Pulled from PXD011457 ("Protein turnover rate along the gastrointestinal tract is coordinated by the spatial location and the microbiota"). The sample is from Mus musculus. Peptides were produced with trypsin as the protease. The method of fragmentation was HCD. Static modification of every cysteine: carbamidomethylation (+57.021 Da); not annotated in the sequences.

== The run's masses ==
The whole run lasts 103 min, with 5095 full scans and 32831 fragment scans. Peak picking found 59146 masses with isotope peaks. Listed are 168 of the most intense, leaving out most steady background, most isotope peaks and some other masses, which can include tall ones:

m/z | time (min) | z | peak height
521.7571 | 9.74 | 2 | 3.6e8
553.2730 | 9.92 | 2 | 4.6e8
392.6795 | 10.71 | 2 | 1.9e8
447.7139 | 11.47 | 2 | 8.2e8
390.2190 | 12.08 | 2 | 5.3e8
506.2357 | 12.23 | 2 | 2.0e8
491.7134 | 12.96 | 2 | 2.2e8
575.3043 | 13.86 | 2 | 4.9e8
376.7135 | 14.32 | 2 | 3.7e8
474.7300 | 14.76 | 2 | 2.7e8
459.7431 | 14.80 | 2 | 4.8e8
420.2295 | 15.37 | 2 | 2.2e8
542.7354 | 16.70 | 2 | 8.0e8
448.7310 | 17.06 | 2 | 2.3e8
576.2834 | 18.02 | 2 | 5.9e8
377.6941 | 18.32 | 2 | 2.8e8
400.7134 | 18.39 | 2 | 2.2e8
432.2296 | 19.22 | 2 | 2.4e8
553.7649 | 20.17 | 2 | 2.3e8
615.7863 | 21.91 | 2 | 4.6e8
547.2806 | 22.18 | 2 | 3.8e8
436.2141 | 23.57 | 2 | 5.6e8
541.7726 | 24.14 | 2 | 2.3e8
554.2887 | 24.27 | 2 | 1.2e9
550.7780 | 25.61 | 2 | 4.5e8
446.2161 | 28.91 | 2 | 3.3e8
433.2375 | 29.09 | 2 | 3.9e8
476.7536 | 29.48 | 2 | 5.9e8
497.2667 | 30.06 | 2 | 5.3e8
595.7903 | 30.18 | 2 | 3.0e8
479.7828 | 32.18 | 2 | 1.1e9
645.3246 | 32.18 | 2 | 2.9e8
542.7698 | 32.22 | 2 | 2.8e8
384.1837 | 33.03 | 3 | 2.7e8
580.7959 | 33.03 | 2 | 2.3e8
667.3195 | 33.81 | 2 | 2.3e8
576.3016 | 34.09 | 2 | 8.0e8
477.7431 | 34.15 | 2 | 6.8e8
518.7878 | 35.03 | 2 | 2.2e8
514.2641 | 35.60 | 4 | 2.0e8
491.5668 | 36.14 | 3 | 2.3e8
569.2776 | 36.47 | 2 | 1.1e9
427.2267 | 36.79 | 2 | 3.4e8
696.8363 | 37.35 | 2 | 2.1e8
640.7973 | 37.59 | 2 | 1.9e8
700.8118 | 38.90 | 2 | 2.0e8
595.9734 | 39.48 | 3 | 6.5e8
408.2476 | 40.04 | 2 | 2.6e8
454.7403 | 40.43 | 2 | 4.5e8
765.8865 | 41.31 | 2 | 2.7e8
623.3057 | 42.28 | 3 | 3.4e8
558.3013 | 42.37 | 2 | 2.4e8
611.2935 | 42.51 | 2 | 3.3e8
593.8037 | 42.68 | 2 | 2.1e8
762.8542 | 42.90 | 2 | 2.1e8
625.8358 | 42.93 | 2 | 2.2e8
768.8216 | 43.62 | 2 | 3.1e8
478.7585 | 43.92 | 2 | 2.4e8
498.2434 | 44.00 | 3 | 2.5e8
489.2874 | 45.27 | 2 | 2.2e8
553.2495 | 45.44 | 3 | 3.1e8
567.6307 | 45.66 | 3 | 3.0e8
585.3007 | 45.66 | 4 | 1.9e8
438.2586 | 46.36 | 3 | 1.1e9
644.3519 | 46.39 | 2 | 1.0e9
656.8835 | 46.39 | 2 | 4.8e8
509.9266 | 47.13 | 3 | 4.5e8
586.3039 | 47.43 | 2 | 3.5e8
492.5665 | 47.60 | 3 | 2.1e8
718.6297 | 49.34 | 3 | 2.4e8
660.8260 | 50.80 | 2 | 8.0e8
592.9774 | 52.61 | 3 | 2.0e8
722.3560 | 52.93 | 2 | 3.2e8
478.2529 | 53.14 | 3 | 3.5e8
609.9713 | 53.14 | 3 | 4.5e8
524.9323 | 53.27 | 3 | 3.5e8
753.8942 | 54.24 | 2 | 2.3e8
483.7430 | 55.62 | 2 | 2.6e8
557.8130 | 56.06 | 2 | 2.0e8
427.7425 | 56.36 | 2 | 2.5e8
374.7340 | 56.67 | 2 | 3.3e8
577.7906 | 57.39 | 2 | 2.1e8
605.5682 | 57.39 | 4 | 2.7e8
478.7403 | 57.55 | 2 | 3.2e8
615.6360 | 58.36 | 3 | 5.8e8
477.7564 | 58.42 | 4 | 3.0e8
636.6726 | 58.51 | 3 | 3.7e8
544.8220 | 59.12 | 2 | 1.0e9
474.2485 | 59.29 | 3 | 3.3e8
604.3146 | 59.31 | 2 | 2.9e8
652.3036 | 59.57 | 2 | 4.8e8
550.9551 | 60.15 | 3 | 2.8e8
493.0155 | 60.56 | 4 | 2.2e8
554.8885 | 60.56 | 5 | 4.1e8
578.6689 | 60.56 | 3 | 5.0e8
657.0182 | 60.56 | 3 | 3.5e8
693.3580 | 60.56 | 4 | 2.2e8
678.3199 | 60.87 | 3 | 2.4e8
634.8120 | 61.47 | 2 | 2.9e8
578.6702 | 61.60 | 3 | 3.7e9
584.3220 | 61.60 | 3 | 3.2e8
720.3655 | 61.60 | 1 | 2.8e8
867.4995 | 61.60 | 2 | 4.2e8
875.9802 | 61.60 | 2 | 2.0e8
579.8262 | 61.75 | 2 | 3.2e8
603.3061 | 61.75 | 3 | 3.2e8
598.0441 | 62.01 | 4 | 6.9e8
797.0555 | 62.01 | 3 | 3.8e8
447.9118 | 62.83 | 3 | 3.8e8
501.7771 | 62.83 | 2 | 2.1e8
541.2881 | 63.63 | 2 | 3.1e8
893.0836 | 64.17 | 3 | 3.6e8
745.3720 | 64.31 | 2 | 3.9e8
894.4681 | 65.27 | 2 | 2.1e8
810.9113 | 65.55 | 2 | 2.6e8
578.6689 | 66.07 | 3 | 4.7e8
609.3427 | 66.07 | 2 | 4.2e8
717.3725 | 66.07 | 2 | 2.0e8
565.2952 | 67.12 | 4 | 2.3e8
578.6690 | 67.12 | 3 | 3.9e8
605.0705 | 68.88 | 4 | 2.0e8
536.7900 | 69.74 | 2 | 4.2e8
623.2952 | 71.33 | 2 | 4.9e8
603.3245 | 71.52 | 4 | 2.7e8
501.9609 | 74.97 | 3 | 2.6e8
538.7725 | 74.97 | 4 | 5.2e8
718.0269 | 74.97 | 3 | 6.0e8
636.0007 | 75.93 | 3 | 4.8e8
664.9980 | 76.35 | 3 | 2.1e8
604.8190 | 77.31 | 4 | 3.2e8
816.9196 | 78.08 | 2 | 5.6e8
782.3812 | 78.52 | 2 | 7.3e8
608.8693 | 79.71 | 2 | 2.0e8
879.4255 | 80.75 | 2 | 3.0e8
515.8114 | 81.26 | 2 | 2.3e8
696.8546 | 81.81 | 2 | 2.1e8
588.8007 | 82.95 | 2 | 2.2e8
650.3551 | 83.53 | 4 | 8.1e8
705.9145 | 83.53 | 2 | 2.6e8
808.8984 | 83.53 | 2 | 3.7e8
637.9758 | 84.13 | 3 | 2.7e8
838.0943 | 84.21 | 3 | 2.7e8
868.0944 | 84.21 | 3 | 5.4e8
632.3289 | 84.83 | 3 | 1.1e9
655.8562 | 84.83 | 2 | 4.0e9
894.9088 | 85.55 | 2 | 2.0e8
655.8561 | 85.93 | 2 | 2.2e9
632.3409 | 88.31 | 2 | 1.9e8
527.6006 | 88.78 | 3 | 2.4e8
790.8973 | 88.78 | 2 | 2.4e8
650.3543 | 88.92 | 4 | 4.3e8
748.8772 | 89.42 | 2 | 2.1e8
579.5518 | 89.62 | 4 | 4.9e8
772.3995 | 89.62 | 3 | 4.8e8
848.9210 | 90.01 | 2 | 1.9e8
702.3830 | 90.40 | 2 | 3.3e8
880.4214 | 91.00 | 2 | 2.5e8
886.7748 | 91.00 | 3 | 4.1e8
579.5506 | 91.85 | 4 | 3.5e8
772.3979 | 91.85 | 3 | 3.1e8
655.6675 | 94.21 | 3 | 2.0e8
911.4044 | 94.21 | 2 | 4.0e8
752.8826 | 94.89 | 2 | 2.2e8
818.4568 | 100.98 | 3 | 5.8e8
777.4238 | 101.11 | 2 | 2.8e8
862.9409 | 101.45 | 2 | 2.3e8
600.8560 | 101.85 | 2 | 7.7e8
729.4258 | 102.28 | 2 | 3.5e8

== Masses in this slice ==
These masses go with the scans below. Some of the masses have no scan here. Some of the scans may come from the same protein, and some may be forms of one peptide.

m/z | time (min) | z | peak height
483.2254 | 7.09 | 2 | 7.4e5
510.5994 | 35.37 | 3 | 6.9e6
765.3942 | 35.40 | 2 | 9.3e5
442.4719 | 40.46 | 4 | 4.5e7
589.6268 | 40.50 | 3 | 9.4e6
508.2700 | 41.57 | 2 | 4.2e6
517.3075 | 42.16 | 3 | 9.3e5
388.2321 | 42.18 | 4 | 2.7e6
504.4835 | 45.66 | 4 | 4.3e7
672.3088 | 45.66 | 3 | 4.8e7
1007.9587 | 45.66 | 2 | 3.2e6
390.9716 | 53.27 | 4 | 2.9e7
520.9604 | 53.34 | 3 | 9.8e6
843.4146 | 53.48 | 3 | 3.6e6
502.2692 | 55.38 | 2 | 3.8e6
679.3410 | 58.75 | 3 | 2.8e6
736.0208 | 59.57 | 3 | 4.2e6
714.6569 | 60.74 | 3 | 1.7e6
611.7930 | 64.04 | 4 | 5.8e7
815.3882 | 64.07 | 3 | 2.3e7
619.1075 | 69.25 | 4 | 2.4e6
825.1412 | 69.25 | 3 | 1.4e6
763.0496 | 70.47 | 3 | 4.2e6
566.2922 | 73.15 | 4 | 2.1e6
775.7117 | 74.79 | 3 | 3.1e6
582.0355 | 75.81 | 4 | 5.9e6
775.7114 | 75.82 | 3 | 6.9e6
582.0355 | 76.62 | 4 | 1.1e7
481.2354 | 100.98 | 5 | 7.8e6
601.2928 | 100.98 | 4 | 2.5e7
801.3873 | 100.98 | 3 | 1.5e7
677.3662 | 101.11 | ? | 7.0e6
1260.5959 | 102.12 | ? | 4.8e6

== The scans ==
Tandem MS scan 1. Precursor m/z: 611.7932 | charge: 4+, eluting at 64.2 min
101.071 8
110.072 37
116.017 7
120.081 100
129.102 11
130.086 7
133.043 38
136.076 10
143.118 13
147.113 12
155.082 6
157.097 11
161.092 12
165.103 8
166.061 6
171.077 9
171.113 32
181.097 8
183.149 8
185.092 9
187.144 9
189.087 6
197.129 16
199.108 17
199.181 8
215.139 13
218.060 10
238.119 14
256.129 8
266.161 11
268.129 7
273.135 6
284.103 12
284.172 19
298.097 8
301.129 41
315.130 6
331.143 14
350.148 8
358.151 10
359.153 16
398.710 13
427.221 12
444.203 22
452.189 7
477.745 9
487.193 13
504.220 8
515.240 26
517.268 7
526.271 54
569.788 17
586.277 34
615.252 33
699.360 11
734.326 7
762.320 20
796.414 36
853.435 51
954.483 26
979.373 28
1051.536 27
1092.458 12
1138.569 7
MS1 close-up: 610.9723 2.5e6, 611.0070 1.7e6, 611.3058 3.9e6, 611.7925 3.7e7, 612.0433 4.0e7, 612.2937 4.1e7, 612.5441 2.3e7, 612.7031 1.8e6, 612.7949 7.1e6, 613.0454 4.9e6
Ion assignments: y1 147.11 | y2 284.17 | y3 444.20 | y4 515.24 | y5 586.28 | y6 699.36 | y7 796.41 | y7^2+ 398.71 | y8 853.44 | y8^2+ 427.22 | y9 954.48 | y9^2+ 477.75 | y10 1051.54 | y10^2+ 526.27 | y11 1138.57 | y11^2+ 569.79 | b2 301.13 | b3 358.15 | b4 487.19 | b5 615.25 | b6 762.32 | b8 979.37 | b9 1092.46 | y1-18 129.10 | y1-17 130.09 | y2-18 266.16 | y10-18^2+ 517.27 | a2 273.14 | a6 734.33 | int GL-28 143.12 | int GP 155.08 | int SP-28 157.10 | int TS-28 161.09 | int TS-18 171.08 | int GL 171.11 | int PT-18 181.10 | int SP 185.09 | int LT-28 187.14 | int TS 189.09 | int LT-18 197.13 | int PT 199.11 | int LT 215.14 | int CG 218.06 | int PTG-18 238.12 | int PTG 256.13 | int CH 298.10 | int GEQ 315.13 | int CGL 331.14 | int HGEQ 452.19 | imm(Q) 101.07 | imm(H) 110.07 | imm(F) 120.08 | imm(C(cam)) 133.04 | imm(Y) 136.08
Peptide: YHGEQFCGLLTSPTGPLAACHK
Posterior probability: 99%
Source protein: Mucin-2 (Fcgbp, E9Q9C6)

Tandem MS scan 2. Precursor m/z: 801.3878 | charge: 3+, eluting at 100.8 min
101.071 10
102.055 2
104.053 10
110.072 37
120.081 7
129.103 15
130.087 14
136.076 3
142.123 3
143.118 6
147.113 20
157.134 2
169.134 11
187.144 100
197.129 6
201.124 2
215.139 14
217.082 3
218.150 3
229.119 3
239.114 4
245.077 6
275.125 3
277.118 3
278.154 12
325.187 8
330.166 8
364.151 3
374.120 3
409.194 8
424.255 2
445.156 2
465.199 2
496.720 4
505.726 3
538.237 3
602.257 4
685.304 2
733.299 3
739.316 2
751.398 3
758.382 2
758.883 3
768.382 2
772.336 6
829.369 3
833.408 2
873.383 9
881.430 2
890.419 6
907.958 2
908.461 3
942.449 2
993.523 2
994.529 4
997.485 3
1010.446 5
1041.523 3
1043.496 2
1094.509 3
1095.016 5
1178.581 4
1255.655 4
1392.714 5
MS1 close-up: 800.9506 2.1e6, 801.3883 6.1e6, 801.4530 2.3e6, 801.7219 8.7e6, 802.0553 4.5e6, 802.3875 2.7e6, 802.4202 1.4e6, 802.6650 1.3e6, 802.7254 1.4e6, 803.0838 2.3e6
Ion assignments: y1 147.11 | y2 278.15 | y3 409.19 | y4 538.24 | y5 685.30 | y6 772.34 | y7 873.38 | y8 1010.45 | y8^2+ 505.73 | y12^2+ 758.38 | y15^2+ 907.96 | y18^2+ 1094.51 | b2 215.14 | b3 330.17 | b9 1043.50 | b11 1255.66 | b12 1392.71 | b17^2+ 997.49 | y1-18 129.10 | y1-17 130.09 | y8-18^2+ 496.72 | b2-18 197.13 | a2 187.14 | int LD-28 201.12 | int DE-28 217.08 | int LD 229.12 | int HT 239.11 | int DE 245.08 | int HH 275.13 | int FE 277.12 | int SFE 364.15 | int DEE 374.12 | int DEEA 445.16 | int TSFE 465.20 | imm(E) 102.06 | imm(M) 104.05 | imm(H) 110.07 | imm(F) 120.08 | y12^2+ iso1 758.88 | y15^2+ iso1 908.46 | y18^2+ iso1 1095.02
Peptide: TLDEEALDRIVHHTSFEMMK
Posterior probability: 99%
Source protein: Sulfotransferase 1B1 (Sult1b1, Q9QWG7)

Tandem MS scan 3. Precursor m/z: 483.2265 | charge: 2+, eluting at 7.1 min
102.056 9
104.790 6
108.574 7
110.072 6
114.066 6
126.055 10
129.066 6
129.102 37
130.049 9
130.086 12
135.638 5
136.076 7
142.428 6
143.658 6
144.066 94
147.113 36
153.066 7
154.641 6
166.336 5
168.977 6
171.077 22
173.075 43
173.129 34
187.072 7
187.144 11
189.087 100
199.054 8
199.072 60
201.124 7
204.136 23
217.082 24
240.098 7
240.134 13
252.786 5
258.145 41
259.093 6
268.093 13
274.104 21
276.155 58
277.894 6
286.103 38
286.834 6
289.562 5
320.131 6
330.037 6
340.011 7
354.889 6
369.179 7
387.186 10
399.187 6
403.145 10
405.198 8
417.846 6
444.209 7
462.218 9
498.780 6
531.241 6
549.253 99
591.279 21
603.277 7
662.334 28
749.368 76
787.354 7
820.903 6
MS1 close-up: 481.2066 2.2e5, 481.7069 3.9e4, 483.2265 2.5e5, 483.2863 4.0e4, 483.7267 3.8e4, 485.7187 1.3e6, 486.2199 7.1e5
Ion assignments: y1 147.11 | y2 276.16 | y3 405.20 | y4 462.22 | y5 549.25 | y6 662.33 | y7 749.37 | b2 217.08 | y1-18 129.10 | y1-17 130.09 | y2-18 258.15 | y3-18 387.19 | y4-18 444.21 | y5-18 531.24 | b2-18 199.07 | b3-18 286.10 | b4-18 399.19 | a2 189.09 | int SL-28 173.13 | int GE 187.07 | int SL 201.12 | int EE 259.09 | int SGE 274.10 | int SGEE 403.15 | imm(E) 102.06
Peptide: DTSLSGEEK
Posterior probability: 99%
Source protein: Transmembrane and coiled-coil domain-containing protein 3 (Tmco3, Q8BH01)

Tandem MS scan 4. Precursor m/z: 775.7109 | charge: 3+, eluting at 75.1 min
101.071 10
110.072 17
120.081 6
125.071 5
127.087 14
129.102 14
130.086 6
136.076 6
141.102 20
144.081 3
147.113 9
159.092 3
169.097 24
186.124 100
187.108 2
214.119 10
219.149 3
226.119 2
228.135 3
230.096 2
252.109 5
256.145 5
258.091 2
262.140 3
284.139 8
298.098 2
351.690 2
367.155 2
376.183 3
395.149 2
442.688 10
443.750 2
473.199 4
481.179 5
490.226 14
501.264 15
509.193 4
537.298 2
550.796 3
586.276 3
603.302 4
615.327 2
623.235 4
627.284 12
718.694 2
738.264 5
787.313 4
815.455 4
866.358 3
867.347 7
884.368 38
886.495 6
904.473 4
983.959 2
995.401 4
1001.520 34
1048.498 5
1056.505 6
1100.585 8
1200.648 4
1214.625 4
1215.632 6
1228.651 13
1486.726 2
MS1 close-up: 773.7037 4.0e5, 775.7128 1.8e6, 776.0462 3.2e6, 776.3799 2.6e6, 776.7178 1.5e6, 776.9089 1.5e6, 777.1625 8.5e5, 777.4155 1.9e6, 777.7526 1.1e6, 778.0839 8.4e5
Ion assignments: y1 147.11 | y2 262.14 | y3 376.18 | y4 490.23 | y5 627.28 | y6 787.31 | y7 884.37 | y7^2+ 442.69 | y17^2+ 1056.51 | b2 214.12 | b10 1214.63 | y1-18 129.10 | y1-17 130.09 | y4-17 473.20 | y7-18 866.36 | y7-17 867.35 | y8-17 995.40 | a2 186.12 | int QP 226.12 | int VQ 228.14 | int PC-28 230.10 | int HN 252.11 | int PW-28 256.15 | int PC 258.09 | int PW 284.14 | int CH 298.10 | int PCH 395.15 | int HNND 481.18 | int PCHN 509.19 | int PWYR 603.30 | int PCHNN 623.24 | int PCHNND 738.26 | int PWYRVL 815.46 | imm(Q) 101.07 | imm(H) 110.07 | imm(Y) 136.08 | imm(W) 159.09 | b10 iso1 1215.63
Peptide: NVPWYRVLADVQPCHNNDK
Posterior probability: 99%
Source protein: Mucin-2 (Fcgbp, E9Q9C6)

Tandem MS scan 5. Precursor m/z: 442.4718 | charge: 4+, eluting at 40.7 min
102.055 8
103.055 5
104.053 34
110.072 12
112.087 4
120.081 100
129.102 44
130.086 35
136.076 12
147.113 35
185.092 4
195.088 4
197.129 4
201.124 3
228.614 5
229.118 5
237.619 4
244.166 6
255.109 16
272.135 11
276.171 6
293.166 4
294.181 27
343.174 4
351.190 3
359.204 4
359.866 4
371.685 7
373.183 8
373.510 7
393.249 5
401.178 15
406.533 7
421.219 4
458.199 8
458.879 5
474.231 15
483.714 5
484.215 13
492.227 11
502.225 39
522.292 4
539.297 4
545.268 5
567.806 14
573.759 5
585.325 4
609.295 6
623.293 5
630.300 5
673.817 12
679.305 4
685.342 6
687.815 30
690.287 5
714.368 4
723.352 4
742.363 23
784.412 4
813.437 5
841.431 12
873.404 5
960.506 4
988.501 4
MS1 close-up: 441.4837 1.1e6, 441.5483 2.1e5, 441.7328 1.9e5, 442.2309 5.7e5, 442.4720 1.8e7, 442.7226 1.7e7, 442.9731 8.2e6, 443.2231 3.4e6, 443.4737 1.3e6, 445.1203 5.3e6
Ion assignments: y1 147.11 | y2 294.18 | y3 393.25 | y3^2+ 197.13 | y4 522.29 | y8^2+ 539.30 | y8^3+ 359.87 | y9^2+ 567.81 | b2 272.14 | b3 401.18 | b4 502.23 | b6 690.29 | b8^2+ 492.23 | b9^2+ 573.76 | b10^2+ 623.29 | b11^2+ 687.82 | b11^3+ 458.88 | y1-18 129.10 | y1-17 130.09 | y2-18 276.17 | b2-17 255.11 | b4-18 484.22 | b8-17^2+ 483.71 | b11-17^2+ 679.31 | a3 373.18 | a4 474.23 | int GH 195.09 | int VE-28 201.12 | int VE 229.12 | int GHR 351.19 | imm(E) 102.06 | imm(M) 104.05 | imm(H) 110.07 | imm(R-17) 112.09 | imm(F) 120.08 | imm(Y) 136.08
Peptide: DRETMGHRYVEVFK
Posterior probability: 99%
Source protein: Heterogeneous nuclear ribonucleoprotein H (Hnrnph1, O35737) (or a close relative)

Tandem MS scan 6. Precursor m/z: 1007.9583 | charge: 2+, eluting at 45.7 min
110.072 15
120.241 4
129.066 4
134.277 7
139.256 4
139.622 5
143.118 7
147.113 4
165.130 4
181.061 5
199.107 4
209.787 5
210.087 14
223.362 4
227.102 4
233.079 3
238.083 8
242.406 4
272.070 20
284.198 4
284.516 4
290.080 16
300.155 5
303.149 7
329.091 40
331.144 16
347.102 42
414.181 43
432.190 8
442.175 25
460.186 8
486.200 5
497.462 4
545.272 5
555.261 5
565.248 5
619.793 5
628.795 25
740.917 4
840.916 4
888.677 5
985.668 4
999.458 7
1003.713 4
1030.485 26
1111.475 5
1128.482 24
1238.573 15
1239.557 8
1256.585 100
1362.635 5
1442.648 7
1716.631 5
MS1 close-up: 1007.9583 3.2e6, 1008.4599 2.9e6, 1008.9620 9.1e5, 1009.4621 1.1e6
Ion assignments: y1 147.11 | y8 1030.49 | y10 1256.59 | y10^2+ 628.80 | b2 290.08 | b3 347.10 | b4 460.19 | y10-18 1238.57 | y10-17 1239.56 | y10-18^2+ 619.79 | b2-18 272.07 | b3-18 329.09 | b4-18 442.18 | b5-18 555.26 | a4 432.19 | int PE-28 199.11 | int PE 227.10 | int GIL 284.20 | int LAD 300.16 | int CGI 331.14 | imm(H) 110.07
Peptide: ECGILADPEGPFRECHK
Posterior probability: 90%
Source protein: Mucin-2 (Fcgbp, E9Q9C6)

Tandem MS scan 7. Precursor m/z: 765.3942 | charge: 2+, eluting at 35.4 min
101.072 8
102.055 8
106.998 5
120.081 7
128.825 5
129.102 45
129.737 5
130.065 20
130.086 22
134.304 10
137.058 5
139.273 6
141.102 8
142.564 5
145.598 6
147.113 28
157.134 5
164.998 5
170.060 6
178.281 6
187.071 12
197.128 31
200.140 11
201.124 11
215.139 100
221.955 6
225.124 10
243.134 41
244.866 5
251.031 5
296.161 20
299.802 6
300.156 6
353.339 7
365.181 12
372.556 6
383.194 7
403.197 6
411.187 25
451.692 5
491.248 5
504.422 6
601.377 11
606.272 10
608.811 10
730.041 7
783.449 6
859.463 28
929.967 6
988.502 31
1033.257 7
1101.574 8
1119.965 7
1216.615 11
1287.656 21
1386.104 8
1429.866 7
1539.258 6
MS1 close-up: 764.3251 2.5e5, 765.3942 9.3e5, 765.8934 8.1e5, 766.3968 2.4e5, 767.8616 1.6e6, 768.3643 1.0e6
Ion assignments: y1 147.11 | y5 601.38 | y7 859.46 | y8 988.50 | y10 1216.62 | y10^2+ 608.81 | y11 1287.66 | b2 243.13 | y1-18 129.10 | y1-17 130.09 | b2-18 225.12 | b3-18 296.16 | b4-18 411.19 | a1 102.06 | a2 215.14 | int AD 187.07 | int LAD 300.16
Peptide: ELADLEEENRALK
Posterior probability: 99%
Source protein: Cytospin-B (Specc1, Q5SXY1)

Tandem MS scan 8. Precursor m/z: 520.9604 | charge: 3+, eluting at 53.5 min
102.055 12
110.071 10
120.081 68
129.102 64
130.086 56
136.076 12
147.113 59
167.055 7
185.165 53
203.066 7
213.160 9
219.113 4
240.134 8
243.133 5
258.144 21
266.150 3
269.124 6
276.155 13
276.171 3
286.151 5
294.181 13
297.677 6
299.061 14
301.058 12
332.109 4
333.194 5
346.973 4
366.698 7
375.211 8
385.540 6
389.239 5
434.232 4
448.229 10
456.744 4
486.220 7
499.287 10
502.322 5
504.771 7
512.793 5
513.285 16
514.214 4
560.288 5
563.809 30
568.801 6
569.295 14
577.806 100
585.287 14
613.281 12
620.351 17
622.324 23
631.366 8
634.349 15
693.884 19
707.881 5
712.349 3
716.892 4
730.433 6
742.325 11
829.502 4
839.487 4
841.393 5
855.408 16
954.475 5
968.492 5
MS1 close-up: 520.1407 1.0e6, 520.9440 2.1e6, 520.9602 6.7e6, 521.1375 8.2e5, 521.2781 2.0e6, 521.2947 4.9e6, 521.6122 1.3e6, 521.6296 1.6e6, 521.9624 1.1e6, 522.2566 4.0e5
Ion assignments: y1 147.11 | y2 294.18 | b2 286.15 | b6^2+ 375.21 | b7^2+ 456.74 | b8^2+ 513.29 | b9^2+ 577.81 | b10^2+ 634.35 | b11^2+ 707.88 | y1-18 129.10 | y1-17 130.09 | y2-18 276.17 | b2-17 269.12 | b6-17^2+ 366.70 | b7-17^2+ 448.23 | b8-17^2+ 504.77 | b9-18^2+ 568.80 | b9-17^2+ 569.30 | a1 102.06 | int IE 243.13 | imm(H) 110.07 | imm(F) 120.08 | imm(Y) 136.08
Peptide: ERIGHRYIEIFK
Posterior probability: 99%
Source protein: Heterogeneous nuclear ribonucleoprotein H (Hnrnph1, O35737) (or a close relative)

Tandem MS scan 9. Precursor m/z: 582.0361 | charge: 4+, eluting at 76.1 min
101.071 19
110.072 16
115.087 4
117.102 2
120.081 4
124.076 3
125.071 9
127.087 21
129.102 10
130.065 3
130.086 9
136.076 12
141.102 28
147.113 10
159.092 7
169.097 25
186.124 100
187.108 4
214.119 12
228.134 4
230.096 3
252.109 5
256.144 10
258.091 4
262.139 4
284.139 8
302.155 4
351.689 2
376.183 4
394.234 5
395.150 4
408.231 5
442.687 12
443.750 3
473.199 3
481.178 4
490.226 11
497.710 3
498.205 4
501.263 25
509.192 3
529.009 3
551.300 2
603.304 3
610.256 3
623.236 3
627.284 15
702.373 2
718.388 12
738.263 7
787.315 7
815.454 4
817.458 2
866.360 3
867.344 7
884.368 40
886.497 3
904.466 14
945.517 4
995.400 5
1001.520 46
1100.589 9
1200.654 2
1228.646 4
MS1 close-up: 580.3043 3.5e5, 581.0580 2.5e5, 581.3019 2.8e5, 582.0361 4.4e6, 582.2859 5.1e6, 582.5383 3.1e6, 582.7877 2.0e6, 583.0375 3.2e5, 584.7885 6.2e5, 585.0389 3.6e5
The same neutral mass as scan 4, at another charge. Shared peaks include scan 4's y1, y2, y3, y4, y5, y6, y7 and y7^2+.
Ion assignments: y1 147.11 | y2 262.14 | y3 376.18 | y4 490.23 | y5 627.28 | y6 787.32 | y7 884.37 | y7^2+ 442.69 | b2 214.12 | y1-18 129.10 | y1-17 130.09 | y4-17 473.20 | y5-17 610.26 | y7-18 866.36 | y7-17 867.34 | y8-17 995.40 | y8-18^2+ 497.71 | y8-17^2+ 498.21 | a2 186.12 | int VQ 228.13 | int PC-28 230.10 | int HN 252.11 | int PW-28 256.14 | int PC 258.09 | int PW 284.14 | int PCH 395.15 | int HNND 481.18 | int PCHN 509.19 | int PWYR 603.30 | int PCHNN 623.24 | int PWYRV 702.37 | int PCHNND 738.26 | int PWYRVL 815.45 | imm(Q) 101.07 | imm(H) 110.07 | imm(Y) 136.08 | imm(W) 159.09
Peptide: NVPWYRVLADVQPCHNNDK
Posterior probability: 90%
Source protein: Mucin-2 (Fcgbp, E9Q9C6)

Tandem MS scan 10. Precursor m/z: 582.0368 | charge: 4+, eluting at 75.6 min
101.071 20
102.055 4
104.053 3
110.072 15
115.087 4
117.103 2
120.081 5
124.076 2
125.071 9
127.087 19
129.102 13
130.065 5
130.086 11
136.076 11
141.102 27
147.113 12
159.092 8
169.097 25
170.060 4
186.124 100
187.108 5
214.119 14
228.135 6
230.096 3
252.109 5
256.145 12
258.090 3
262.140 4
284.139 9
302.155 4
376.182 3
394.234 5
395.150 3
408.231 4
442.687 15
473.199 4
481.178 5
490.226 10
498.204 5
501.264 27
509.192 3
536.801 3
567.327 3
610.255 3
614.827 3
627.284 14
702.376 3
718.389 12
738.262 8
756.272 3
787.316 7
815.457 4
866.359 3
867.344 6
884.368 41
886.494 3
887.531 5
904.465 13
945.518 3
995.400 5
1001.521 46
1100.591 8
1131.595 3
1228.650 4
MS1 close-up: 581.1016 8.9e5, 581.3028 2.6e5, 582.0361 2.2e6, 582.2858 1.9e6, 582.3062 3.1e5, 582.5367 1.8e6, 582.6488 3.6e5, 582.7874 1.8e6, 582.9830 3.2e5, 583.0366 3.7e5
The same precursor as scan 9. The peaks in common include scan 9's y1, y2, y3, y4, y5, y6, y7 and y7^2+.
Ion assignments: y1 147.11 | y2 262.14 | y3 376.18 | y4 490.23 | y5 627.28 | y6 787.32 | y7 884.37 | y7^2+ 442.69 | b2 214.12 | y1-18 129.10 | y1-17 130.09 | y4-17 473.20 | y5-17 610.26 | y7-18 866.36 | y7-17 867.34 | y8-17 995.40 | y8-17^2+ 498.20 | a2 186.12 | int VQ 228.14 | int PC-28 230.10 | int HN 252.11 | int PW-28 256.15 | int PC 258.09 | int PW 284.14 | int PCH 395.15 | int HNND 481.18 | int PCHN 509.19 | int PWYRV 702.38 | int PCHNND 738.26 | int PWYRVL 815.46 | imm(Q) 101.07 | imm(H) 110.07 | imm(Y) 136.08 | imm(W) 159.09
Peptide: NVPWYRVLADVQPCHNNDK
Posterior probability: 90%
Source protein: Mucin-2 (Fcgbp, E9Q9C6)

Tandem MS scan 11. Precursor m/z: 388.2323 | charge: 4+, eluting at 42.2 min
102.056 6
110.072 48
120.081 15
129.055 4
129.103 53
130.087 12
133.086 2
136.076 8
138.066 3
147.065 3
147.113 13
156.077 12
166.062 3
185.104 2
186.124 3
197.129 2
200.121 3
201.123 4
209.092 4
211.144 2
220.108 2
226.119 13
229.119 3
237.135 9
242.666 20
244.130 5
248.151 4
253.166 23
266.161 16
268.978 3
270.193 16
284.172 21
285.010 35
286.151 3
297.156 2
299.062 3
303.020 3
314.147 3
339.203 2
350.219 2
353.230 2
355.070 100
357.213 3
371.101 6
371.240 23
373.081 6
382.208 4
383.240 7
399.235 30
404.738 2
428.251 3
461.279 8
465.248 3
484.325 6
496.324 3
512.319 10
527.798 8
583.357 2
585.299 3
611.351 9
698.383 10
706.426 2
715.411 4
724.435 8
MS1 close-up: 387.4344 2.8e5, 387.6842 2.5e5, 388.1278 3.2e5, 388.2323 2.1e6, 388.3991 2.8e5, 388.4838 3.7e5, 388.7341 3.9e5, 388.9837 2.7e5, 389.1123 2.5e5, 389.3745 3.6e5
Ion assignments: y1 147.11 | y2 284.17 | y3 383.24 | y4 496.32 | y5 611.35 | y6 724.44 | b2 270.19 | b3 399.24 | b3^2+ 200.12 | b4 512.32 | b5 583.36 | b6 698.38 | b9^2+ 527.80 | y1-18 129.10 | y1-17 130.09 | y2-18 266.16 | y6-18 706.43 | b2-17 253.17 | b3-17 382.21 | b4-17^2+ 248.15 | b7-18^2+ 404.74 | b8-18^2+ 461.28 | a3 371.24 | a4 484.33 | int LD-28 201.12 | int LD 229.12 | int VH 237.14 | int DK 244.13 | int RE 286.15 | int LVH 350.22 | int DKL 357.21 | int LADK 428.25 | int DLVH 465.25 | imm(E) 102.06 | imm(H) 110.07
Peptide: LRELADKLDLVHK
Posterior probability: 99%
Source protein: Apolipoprotein L 10A (Apol10a, Q8CCA5)

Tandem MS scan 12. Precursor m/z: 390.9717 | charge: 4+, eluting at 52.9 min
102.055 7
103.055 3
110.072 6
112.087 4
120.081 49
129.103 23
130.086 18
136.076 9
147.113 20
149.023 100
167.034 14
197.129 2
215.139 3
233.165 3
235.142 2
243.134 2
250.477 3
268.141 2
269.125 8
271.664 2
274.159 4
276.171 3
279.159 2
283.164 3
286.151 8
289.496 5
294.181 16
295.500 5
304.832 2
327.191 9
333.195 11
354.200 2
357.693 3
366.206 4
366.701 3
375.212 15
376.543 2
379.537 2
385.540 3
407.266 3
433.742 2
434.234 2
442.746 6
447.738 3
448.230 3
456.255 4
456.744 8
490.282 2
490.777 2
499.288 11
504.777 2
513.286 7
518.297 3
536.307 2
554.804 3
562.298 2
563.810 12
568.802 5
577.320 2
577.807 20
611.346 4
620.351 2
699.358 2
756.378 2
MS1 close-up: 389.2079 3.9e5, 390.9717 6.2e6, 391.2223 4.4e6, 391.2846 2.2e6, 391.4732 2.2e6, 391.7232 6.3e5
The same neutral mass as scan 8, in a different charge state. Recurring here: that scan's b2, b6^2+, b7^2+, b8^2+, b9^2+, y1 and y2.
Ion assignments: y1 147.11 | y2 294.18 | y3 407.27 | y4 536.31 | b2 286.15 | b4 456.26 | b6^2+ 375.21 | b6^3+ 250.48 | b7^2+ 456.74 | b7^3+ 304.83 | b8^2+ 513.29 | b9^2+ 577.81 | b9^3+ 385.54 | y1-18 129.10 | y1-17 130.09 | y2-18 276.17 | y4-18 518.30 | b2-18 268.14 | b2-17 269.13 | b6-18^2+ 366.21 | b6-17^2+ 366.70 | b7-18^2+ 447.74 | b7-17^2+ 448.23 | b8-17^2+ 504.78 | b9-18^2+ 568.80 | a1 102.06 | int IE-28 215.14 | int IE 243.13 | int RYIE 562.30 | imm(H) 110.07 | imm(R-17) 112.09 | imm(F) 120.08 | imm(Y) 136.08
Peptide: ERIGHRYIEIFK
Posterior probability: 99%
Source protein: Heterogeneous nuclear ribonucleoprotein H (Hnrnph1, O35737) (or a close relative)

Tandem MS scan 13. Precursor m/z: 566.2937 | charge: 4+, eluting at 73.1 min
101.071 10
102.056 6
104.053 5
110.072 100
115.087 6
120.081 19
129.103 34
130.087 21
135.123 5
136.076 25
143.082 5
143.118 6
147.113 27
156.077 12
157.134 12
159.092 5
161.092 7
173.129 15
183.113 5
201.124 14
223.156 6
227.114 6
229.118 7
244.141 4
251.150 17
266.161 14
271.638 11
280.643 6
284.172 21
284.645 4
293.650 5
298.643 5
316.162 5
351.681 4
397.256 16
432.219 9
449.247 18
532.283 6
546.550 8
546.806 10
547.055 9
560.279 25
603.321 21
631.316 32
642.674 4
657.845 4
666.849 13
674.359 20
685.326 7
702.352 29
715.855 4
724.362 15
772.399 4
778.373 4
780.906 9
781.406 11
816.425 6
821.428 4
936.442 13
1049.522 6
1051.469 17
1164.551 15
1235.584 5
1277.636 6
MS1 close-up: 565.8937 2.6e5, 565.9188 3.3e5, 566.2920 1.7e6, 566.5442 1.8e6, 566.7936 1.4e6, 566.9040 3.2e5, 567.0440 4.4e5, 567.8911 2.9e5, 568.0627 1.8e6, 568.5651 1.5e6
Ion assignments: y1 147.11 | y2 284.17 | y3 397.26 | y11^2+ 666.85 | y12^2+ 724.36 | y13^2+ 780.91 | y14^2+ 816.43 | b2 244.14 | b4 432.22 | b5 560.28 | b5^2+ 280.64 | b6 631.32 | b6^2+ 316.16 | b7 702.35 | b7^2+ 351.68 | y1-18 129.10 | y1-17 130.09 | y2-18 266.16 | y11-18^2+ 657.85 | y12-17^2+ 715.86 | y13-17^2+ 772.40 | b2-17 227.11 | b5-18^2+ 271.64 | b7-17 685.33 | b19-18^2+ 1049.52 | a5 532.28 | a6 603.32 | a7 674.36 | int AA-28 115.09 | int AA 143.08 | int LD-28 201.12 | int LH-28 223.16 | int LD 229.12 | int LH 251.15 | imm(Q) 101.07 | imm(E) 102.06 | imm(H) 110.07 | imm(Y) 136.08 | y13^2+ iso1 781.41
Peptide: SRSTQAALDSAYRELTDLHK
Posterior probability: 99%
Source protein: TATA element modulatory factor (Tmf1, B9EKI3)

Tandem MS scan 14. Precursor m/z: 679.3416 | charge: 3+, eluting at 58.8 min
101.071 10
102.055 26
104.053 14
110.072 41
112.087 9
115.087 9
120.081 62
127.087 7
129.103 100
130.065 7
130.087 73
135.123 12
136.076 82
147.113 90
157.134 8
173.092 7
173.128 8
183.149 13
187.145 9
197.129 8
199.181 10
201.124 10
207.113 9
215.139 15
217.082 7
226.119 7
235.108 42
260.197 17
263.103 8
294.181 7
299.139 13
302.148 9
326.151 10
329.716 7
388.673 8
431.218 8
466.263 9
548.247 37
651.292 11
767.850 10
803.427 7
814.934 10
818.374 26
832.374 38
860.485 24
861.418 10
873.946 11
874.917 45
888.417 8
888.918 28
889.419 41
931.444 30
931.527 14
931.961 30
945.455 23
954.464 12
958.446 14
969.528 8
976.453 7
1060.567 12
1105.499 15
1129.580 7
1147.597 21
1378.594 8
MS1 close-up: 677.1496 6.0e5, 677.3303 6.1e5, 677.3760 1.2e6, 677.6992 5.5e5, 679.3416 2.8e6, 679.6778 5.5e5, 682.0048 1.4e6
Ion assignments: y1 147.11 | y2 260.20 | y3^2+ 187.15 | y5^2+ 329.72 | y7 860.49 | y8 931.53 | y8^2+ 466.26 | y9 1060.57 | y10 1147.60 | b2 263.10 | b4 548.25 | b6^2+ 388.67 | b7 889.42 | b8 976.45 | b9 1105.50 | b12 1378.59 | b13^2+ 767.85 | b14^2+ 832.37 | b15^2+ 888.92 | b16^2+ 945.46 | y1-18 129.10 | y1-17 130.09 | y10-18 1129.58 | b8-18 958.45 | a2 235.11 | int LS-28 173.13 | int LS 201.12 | int SE 217.08 | imm(E) 102.06 | imm(M) 104.05 | imm(R-17) 112.09 | imm(F) 120.08
Peptide: DFERMPLSEASDRELLK
Posterior probability: 99%
Source protein: Ribosome-releasing factor 2, mitochondrial (Gfm2, Q8R2Q4)

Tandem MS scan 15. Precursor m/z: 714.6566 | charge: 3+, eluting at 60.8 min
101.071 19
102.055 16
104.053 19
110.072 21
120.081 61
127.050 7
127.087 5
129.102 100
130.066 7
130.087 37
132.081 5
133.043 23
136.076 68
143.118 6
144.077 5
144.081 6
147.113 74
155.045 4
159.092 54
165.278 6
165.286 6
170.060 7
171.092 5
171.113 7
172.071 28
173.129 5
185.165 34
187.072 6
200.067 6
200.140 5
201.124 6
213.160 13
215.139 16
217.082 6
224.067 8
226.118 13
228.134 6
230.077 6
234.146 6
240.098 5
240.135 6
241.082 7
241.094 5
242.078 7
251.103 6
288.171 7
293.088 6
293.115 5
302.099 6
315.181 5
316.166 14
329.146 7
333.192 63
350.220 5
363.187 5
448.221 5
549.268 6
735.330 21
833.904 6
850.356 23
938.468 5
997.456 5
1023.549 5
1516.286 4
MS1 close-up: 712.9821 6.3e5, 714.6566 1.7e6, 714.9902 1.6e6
Ion assignments: y1 147.11 | y2 333.19 | y3 448.22 | y4 549.27 | y6 735.33 | y7 850.36 | b2 172.07 | y1-18 129.10 | y1-17 130.09 | y2-18 315.18 | y2-17 316.17 | b2-17 155.05 | b3-18 241.09 | b3-17 242.08 | a2 144.08 | int GE 187.07 | int TD 217.08 | int DGE 302.10 | imm(Q) 101.07 | imm(E) 102.06 | imm(F) 120.08 | imm(C(cam)) 133.04 | imm(W) 159.09
Peptide: NGSCFLRTDQLDGETDWK
Posterior probability: 90%
Source protein: Probable phospholipid-transporting ATPase IIA (Atp9a, O70228)

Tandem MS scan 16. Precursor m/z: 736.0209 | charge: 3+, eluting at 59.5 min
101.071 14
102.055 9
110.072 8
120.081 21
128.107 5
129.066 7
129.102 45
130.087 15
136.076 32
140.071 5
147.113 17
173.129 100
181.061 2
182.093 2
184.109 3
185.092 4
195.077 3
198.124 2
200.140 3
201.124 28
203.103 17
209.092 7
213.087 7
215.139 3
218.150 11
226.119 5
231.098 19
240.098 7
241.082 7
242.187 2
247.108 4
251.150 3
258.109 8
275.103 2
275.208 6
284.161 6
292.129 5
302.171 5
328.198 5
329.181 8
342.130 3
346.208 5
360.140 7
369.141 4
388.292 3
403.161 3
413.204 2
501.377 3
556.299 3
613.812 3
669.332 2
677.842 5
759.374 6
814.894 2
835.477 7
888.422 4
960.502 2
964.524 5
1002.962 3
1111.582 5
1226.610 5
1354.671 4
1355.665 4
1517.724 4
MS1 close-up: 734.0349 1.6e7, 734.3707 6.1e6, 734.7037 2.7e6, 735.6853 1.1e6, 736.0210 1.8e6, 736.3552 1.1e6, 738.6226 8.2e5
Ion assignments: y1 147.11 | y2 218.15 | y3 346.21 | y7 835.48 | y8 964.52 | y9 1111.58 | y9^2+ 556.30 | y10 1226.61 | y10^2+ 613.81 | y11 1354.67 | y11^2+ 677.84 | y12^2+ 759.37 | y16^2+ 1002.96 | b2 201.12 | b3 302.17 | y1-18 129.10 | y1-17 130.09 | y2-18 200.14 | y3-18 328.20 | y3-17 329.18 | y11-17^2+ 669.33 | y13-17^2+ 814.89 | b3-18 284.16 | b4-18 413.20 | a2 173.13 | int TE-28 203.10 | int TE-18 213.09 | int LT 215.14 | int TE 231.10 | int EQ-18 240.10 | int EQ 258.11 | int QY 292.13 | int TEE-18 342.13 | int TEE 360.14 | imm(Q) 101.07 | imm(E) 102.06 | imm(F) 120.08 | imm(Y) 136.08 | y11 iso1 1355.67
Peptide: SLTEEQYQDFEARYVQAK picked at isotope +1
Posterior probability: 99%
Source protein: Probable phospholipid-transporting ATPase IIA (Atp9a, O70228)

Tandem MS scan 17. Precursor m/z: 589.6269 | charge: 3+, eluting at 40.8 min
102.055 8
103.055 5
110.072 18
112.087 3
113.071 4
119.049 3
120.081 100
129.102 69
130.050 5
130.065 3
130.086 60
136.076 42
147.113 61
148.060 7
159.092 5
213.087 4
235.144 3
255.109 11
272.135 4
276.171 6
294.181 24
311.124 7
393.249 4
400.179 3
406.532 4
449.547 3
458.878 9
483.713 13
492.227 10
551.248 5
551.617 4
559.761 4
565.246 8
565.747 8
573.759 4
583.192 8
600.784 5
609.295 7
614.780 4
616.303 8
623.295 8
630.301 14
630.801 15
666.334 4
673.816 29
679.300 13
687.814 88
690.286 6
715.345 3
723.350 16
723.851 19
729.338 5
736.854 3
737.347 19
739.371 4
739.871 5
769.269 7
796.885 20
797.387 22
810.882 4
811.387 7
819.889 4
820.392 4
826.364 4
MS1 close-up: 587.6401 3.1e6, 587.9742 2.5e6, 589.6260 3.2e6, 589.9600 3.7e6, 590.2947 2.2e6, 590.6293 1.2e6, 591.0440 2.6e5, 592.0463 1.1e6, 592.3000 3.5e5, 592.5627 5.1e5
The same neutral mass as scan 5, in a different charge state and at about the same time. Shared peaks include scan 5's b6, b8^2+, b9^2+, b10^2+, b11^2+, y1, y2 and y3.
Ion assignments: y1 147.11 | y2 294.18 | y3 393.25 | b2 272.14 | b6 690.29 | b8^2+ 492.23 | b9^2+ 573.76 | b10^2+ 623.30 | b11^2+ 687.81 | b12^2+ 737.35 | b13^2+ 810.88 | y1-18 129.10 | y1-17 130.09 | y2-18 276.17 | y12-18^2+ 739.37 | b2-17 255.11 | b8-17^2+ 483.71 | b9-17^2+ 565.25 | b10-17^2+ 614.78 | b11-17^2+ 679.30 | imm(E) 102.06 | imm(H) 110.07 | imm(R-17) 112.09 | imm(F) 120.08 | imm(Y) 136.08 | b9-17^2+ iso1 565.75 | y12-18^2+ iso1 739.87 | b13^2+ iso1 811.39
Peptide: DRETMGHRYVEVFK
Posterior probability: 98%
Source protein: Heterogeneous nuclear ribonucleoprotein H (Hnrnph1, O35737) (or a close relative)

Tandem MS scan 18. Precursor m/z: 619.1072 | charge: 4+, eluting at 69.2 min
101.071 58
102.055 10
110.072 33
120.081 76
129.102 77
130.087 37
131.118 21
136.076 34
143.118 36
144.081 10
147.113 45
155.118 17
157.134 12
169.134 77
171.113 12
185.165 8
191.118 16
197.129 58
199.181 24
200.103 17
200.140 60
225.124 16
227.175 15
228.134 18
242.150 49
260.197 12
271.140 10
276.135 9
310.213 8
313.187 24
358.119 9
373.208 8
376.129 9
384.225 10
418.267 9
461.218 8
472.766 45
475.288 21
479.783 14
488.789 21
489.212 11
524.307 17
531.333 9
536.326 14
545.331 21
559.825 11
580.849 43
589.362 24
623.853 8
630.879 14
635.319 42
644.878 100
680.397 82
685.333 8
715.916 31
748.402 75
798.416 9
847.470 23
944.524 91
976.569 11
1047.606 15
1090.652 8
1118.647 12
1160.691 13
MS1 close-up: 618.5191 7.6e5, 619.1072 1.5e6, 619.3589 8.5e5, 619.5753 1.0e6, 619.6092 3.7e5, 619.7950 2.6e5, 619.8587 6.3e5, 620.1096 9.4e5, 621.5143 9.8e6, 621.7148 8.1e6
Ion assignments: y1 147.11 | y2 260.20 | y4 418.27 | y5 475.29 | y6 635.32 | y7 748.40 | y8 847.47 | y9 944.52 | y9^2+ 472.77 | b2 242.15 | b3 313.19 | b4 384.23 | b9 976.57 | b9^2+ 488.79 | b10^2+ 545.33 | b11 1160.69 | b11^2+ 580.85 | b12^2+ 644.88 | b13^2+ 680.40 | b14^2+ 715.92 | y1-18 129.10 | y1-17 130.09 | b2-17 225.12 | b9-18^2+ 479.78 | b10-18^2+ 536.33 | int AV-28 143.12 | int VP-28 169.13 | int AV 171.11 | int VP 197.13 | int QA 200.10 | int QAA 271.14 | int PVL 310.21 | int CGSA 376.13 | imm(Q) 101.07 | imm(H) 110.07
Peptide: LQAAVHRVTLAQAAVPVLCGSALK
Posterior probability: 99%
Source protein: Ribosome-releasing factor 2, mitochondrial (Gfm2, Q8R2Q4)

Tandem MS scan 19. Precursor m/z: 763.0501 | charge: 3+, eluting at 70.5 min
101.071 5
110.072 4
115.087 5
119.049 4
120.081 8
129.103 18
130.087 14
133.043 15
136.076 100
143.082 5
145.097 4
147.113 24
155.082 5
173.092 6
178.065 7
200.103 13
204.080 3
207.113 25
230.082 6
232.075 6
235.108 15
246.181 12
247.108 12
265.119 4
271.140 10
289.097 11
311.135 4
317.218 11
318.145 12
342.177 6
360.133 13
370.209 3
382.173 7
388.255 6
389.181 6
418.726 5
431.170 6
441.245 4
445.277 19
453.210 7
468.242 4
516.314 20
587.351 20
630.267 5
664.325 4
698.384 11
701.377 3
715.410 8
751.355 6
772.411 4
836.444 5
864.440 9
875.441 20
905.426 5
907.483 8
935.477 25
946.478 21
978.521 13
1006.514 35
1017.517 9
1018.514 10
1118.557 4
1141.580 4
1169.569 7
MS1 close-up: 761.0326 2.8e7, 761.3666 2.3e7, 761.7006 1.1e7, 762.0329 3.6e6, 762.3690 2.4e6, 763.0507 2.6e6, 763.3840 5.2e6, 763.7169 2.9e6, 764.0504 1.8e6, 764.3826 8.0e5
Ion assignments: y1 147.11 | y2 246.18 | y3 317.22 | y4 388.26 | y5 445.28 | y6 516.31 | y7 587.35 | y8 715.41 | y9 875.44 | y10 946.48 | y11 1017.52 | y12 1118.56 | b2 235.11 | b5 664.33 | b6 751.36 | b7 864.44 | b8 935.48 | b8^2+ 468.24 | b9 1006.51 | b10 1169.57 | y1-18 129.10 | y1-17 130.09 | y8-17 698.38 | y20-17^2+ 1018.51 | a2 207.11 | a7 836.44 | a8 907.48 | a9 978.52 | a10 1141.58 | int AA-28 115.09 | int AA 143.08 | int TA-28 145.10 | int TA-18 155.08 | int TA 173.09 | int QA 200.10 | int AC-28 204.08 | int AC 232.08 | int YT-18 247.11 | int YT 265.12 | int QAA 271.14 | int CQ 289.10 | int ACQ 360.13 | int AACQ 431.17 | imm(Q) 101.07 | imm(C(cam)) 133.04 | imm(Y) 136.08
Peptide: AYLCRSLAAYTAACQAAGAAVK
Posterior probability: 99%
Source protein: Mucin-2 (Fcgbp, E9Q9C6)

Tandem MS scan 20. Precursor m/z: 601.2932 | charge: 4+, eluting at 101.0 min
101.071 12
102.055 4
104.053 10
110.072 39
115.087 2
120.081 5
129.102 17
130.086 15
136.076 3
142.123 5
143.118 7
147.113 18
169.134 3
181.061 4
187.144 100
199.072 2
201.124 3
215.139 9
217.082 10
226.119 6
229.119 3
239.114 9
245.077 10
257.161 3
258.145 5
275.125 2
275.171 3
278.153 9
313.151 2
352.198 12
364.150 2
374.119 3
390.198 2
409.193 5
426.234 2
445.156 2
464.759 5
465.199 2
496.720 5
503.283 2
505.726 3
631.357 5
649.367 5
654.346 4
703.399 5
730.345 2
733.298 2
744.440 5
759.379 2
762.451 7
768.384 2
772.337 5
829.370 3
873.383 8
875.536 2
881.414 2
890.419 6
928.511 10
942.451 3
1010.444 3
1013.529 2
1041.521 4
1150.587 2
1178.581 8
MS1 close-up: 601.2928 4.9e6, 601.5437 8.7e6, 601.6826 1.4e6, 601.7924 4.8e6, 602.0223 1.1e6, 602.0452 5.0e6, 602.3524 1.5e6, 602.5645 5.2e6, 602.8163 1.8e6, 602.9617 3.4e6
The same neutral mass as scan 2, in a different charge state and at about the same time. The peaks in common include scan 2's b2, y1, y2, y3, y6, y7, y8 and y8^2+.
Ion assignments: y1 147.11 | y2 278.15 | y3 409.19 | y6 772.34 | y7 873.38 | y8 1010.44 | y8^2+ 505.73 | b2 215.14 | y1-18 129.10 | y1-17 130.09 | y8-18^2+ 496.72 | a2 187.14 | int LD-28 201.12 | int DE-28 217.08 | int LD 229.12 | int DE 245.08 | int HH 275.13 | int SFE 364.15 | int DEE 374.12 | int DEEA 445.16 | int TSFE 465.20 | imm(E) 102.06 | imm(M) 104.05 | imm(H) 110.07 | imm(F) 120.08
Peptide: TLDEEALDRIVHHTSFEMMK
Posterior probability: 90%
Source protein: Sulfotransferase 1B1 (Sult1b1, Q9QWG7)
Likely interfering peptide: THLPLSLLPQSLLDQK (3+), giving b2 239.11 | y2 275.17 | b3 352.20 | y3 390.20 | y4 503.28 | b6 649.37 | y6 703.40 | b7 762.45 | b8 875.54 | y8 928.51

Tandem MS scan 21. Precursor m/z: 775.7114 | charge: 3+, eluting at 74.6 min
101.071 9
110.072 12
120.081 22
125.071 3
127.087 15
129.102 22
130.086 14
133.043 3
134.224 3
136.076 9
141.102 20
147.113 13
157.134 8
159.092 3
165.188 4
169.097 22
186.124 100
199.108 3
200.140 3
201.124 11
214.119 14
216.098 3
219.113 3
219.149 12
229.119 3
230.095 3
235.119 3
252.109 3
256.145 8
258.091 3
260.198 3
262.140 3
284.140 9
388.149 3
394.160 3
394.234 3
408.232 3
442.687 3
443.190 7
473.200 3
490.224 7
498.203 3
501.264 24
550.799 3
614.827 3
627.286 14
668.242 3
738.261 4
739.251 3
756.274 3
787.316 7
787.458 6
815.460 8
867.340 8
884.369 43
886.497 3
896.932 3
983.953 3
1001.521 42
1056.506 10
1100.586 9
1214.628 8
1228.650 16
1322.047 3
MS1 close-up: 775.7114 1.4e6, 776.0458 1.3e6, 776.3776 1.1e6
Same precursor as scan 4. The peaks in common include scan 4's y1, y2, y4, y5, y6, y7, y7^2+ and y17^2+.
Ion assignments: y1 147.11 | y2 262.14 | y4 490.22 | y5 627.29 | y6 787.32 | y6^2+ 394.16 | y7 884.37 | y7^2+ 442.69 | y17^2+ 1056.51 | b2 214.12 | b10 1214.63 | y1-18 129.10 | y1-17 130.09 | y4-17 473.20 | y7-17 867.34 | y8-17^2+ 498.20 | a2 186.12 | int PC-28 230.10 | int HN 252.11 | int PW-28 256.15 | int PC 258.09 | int PW 284.14 | int PCHNND 738.26 | int PWYRVL 815.46 | imm(Q) 101.07 | imm(H) 110.07 | imm(C(cam)) 133.04 | imm(Y) 136.08 | imm(W) 159.09
Peptide: NVPWYRVLADVQPCHNNDK
Posterior probability: 90%
Source protein: Mucin-2 (Fcgbp, E9Q9C6)

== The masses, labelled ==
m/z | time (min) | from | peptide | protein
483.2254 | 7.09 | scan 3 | DTSLSGEEK | Tmco3
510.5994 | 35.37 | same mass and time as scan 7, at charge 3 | ELADLEEENRALK | Specc1
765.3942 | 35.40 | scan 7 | ELADLEEENRALK | Specc1
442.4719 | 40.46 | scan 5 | DRETMGHRYVEVFK | Hnrnph1 (or a close relative)
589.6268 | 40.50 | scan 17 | DRETMGHRYVEVFK | Hnrnph1 (or a close relative)
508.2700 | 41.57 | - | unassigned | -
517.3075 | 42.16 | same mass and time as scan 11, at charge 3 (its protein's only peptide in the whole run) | LRELADKLDLVHK | Apol10a (rests on one peptide)
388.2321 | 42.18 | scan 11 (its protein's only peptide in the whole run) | LRELADKLDLVHK | Apol10a (rests on one peptide)
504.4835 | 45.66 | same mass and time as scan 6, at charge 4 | ECGILADPEGPFRECHK | Fcgbp
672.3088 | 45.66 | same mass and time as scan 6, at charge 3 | ECGILADPEGPFRECHK | Fcgbp
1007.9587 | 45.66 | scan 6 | ECGILADPEGPFRECHK | Fcgbp
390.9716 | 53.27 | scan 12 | ERIGHRYIEIFK | Hnrnph1 (or a close relative)
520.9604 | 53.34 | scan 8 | ERIGHRYIEIFK | Hnrnph1 (or a close relative)
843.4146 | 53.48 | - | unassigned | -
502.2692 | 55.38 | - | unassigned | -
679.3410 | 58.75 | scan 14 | DFERMPLSEASDRELLK | Gfm2
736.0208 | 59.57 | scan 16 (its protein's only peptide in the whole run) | SLTEEQYQDFEARYVQAK picked at isotope +1 | Atp9a (rests on one peptide)
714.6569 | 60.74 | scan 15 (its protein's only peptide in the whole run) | NGSCFLRTDQLDGETDWK | Atp9a (rests on one peptide)
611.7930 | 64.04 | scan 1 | YHGEQFCGLLTSPTGPLAACHK | Fcgbp
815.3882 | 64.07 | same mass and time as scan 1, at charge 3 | YHGEQFCGLLTSPTGPLAACHK | Fcgbp
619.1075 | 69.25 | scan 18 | LQAAVHRVTLAQAAVPVLCGSALK | Gfm2
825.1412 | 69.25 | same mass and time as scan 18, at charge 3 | LQAAVHRVTLAQAAVPVLCGSALK | Gfm2
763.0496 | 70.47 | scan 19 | AYLCRSLAAYTAACQAAGAAVK | Fcgbp
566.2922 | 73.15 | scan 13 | SRSTQAALDSAYRELTDLHK | Tmf1
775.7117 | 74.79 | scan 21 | NVPWYRVLADVQPCHNNDK | Fcgbp
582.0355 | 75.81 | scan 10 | NVPWYRVLADVQPCHNNDK | Fcgbp
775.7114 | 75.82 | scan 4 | NVPWYRVLADVQPCHNNDK | Fcgbp
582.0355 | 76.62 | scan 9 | NVPWYRVLADVQPCHNNDK | Fcgbp
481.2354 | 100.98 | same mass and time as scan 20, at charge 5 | TLDEEALDRIVHHTSFEMMK | Sult1b1
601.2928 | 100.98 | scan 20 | TLDEEALDRIVHHTSFEMMK | Sult1b1
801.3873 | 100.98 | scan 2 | TLDEEALDRIVHHTSFEMMK | Sult1b1
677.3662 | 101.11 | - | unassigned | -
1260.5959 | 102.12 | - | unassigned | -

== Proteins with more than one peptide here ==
- Scans 1, 4, 6, 9, 10, 19 and 21: 4 peptides of Mucin-2 (Fcgbp, E9Q9C6). These scans cover residues 648-664, 1035-1056, 2266-2287 and 2449-2467 of its 2583 residues.
- Scans 5, 8, 12 and 17: 2 peptides of Heterogeneous nuclear ribonucleoprotein H (Hnrnph1, O35737). These scans cover residues 74-87 and 174-185 of its 449 residues. Each could also come from a close relative.
- Scans 14 and 18: 2 peptides of Ribosome-releasing factor 2, mitochondrial (Gfm2, Q8R2Q4). These scans cover residues 255-271 and 311-334 of its 779 residues.
- Scans 15 and 16: 2 peptides of Probable phospholipid-transporting ATPase IIA (Atp9a, O70228). These scans cover residues 182-199 and 605-622 of its 1047 residues.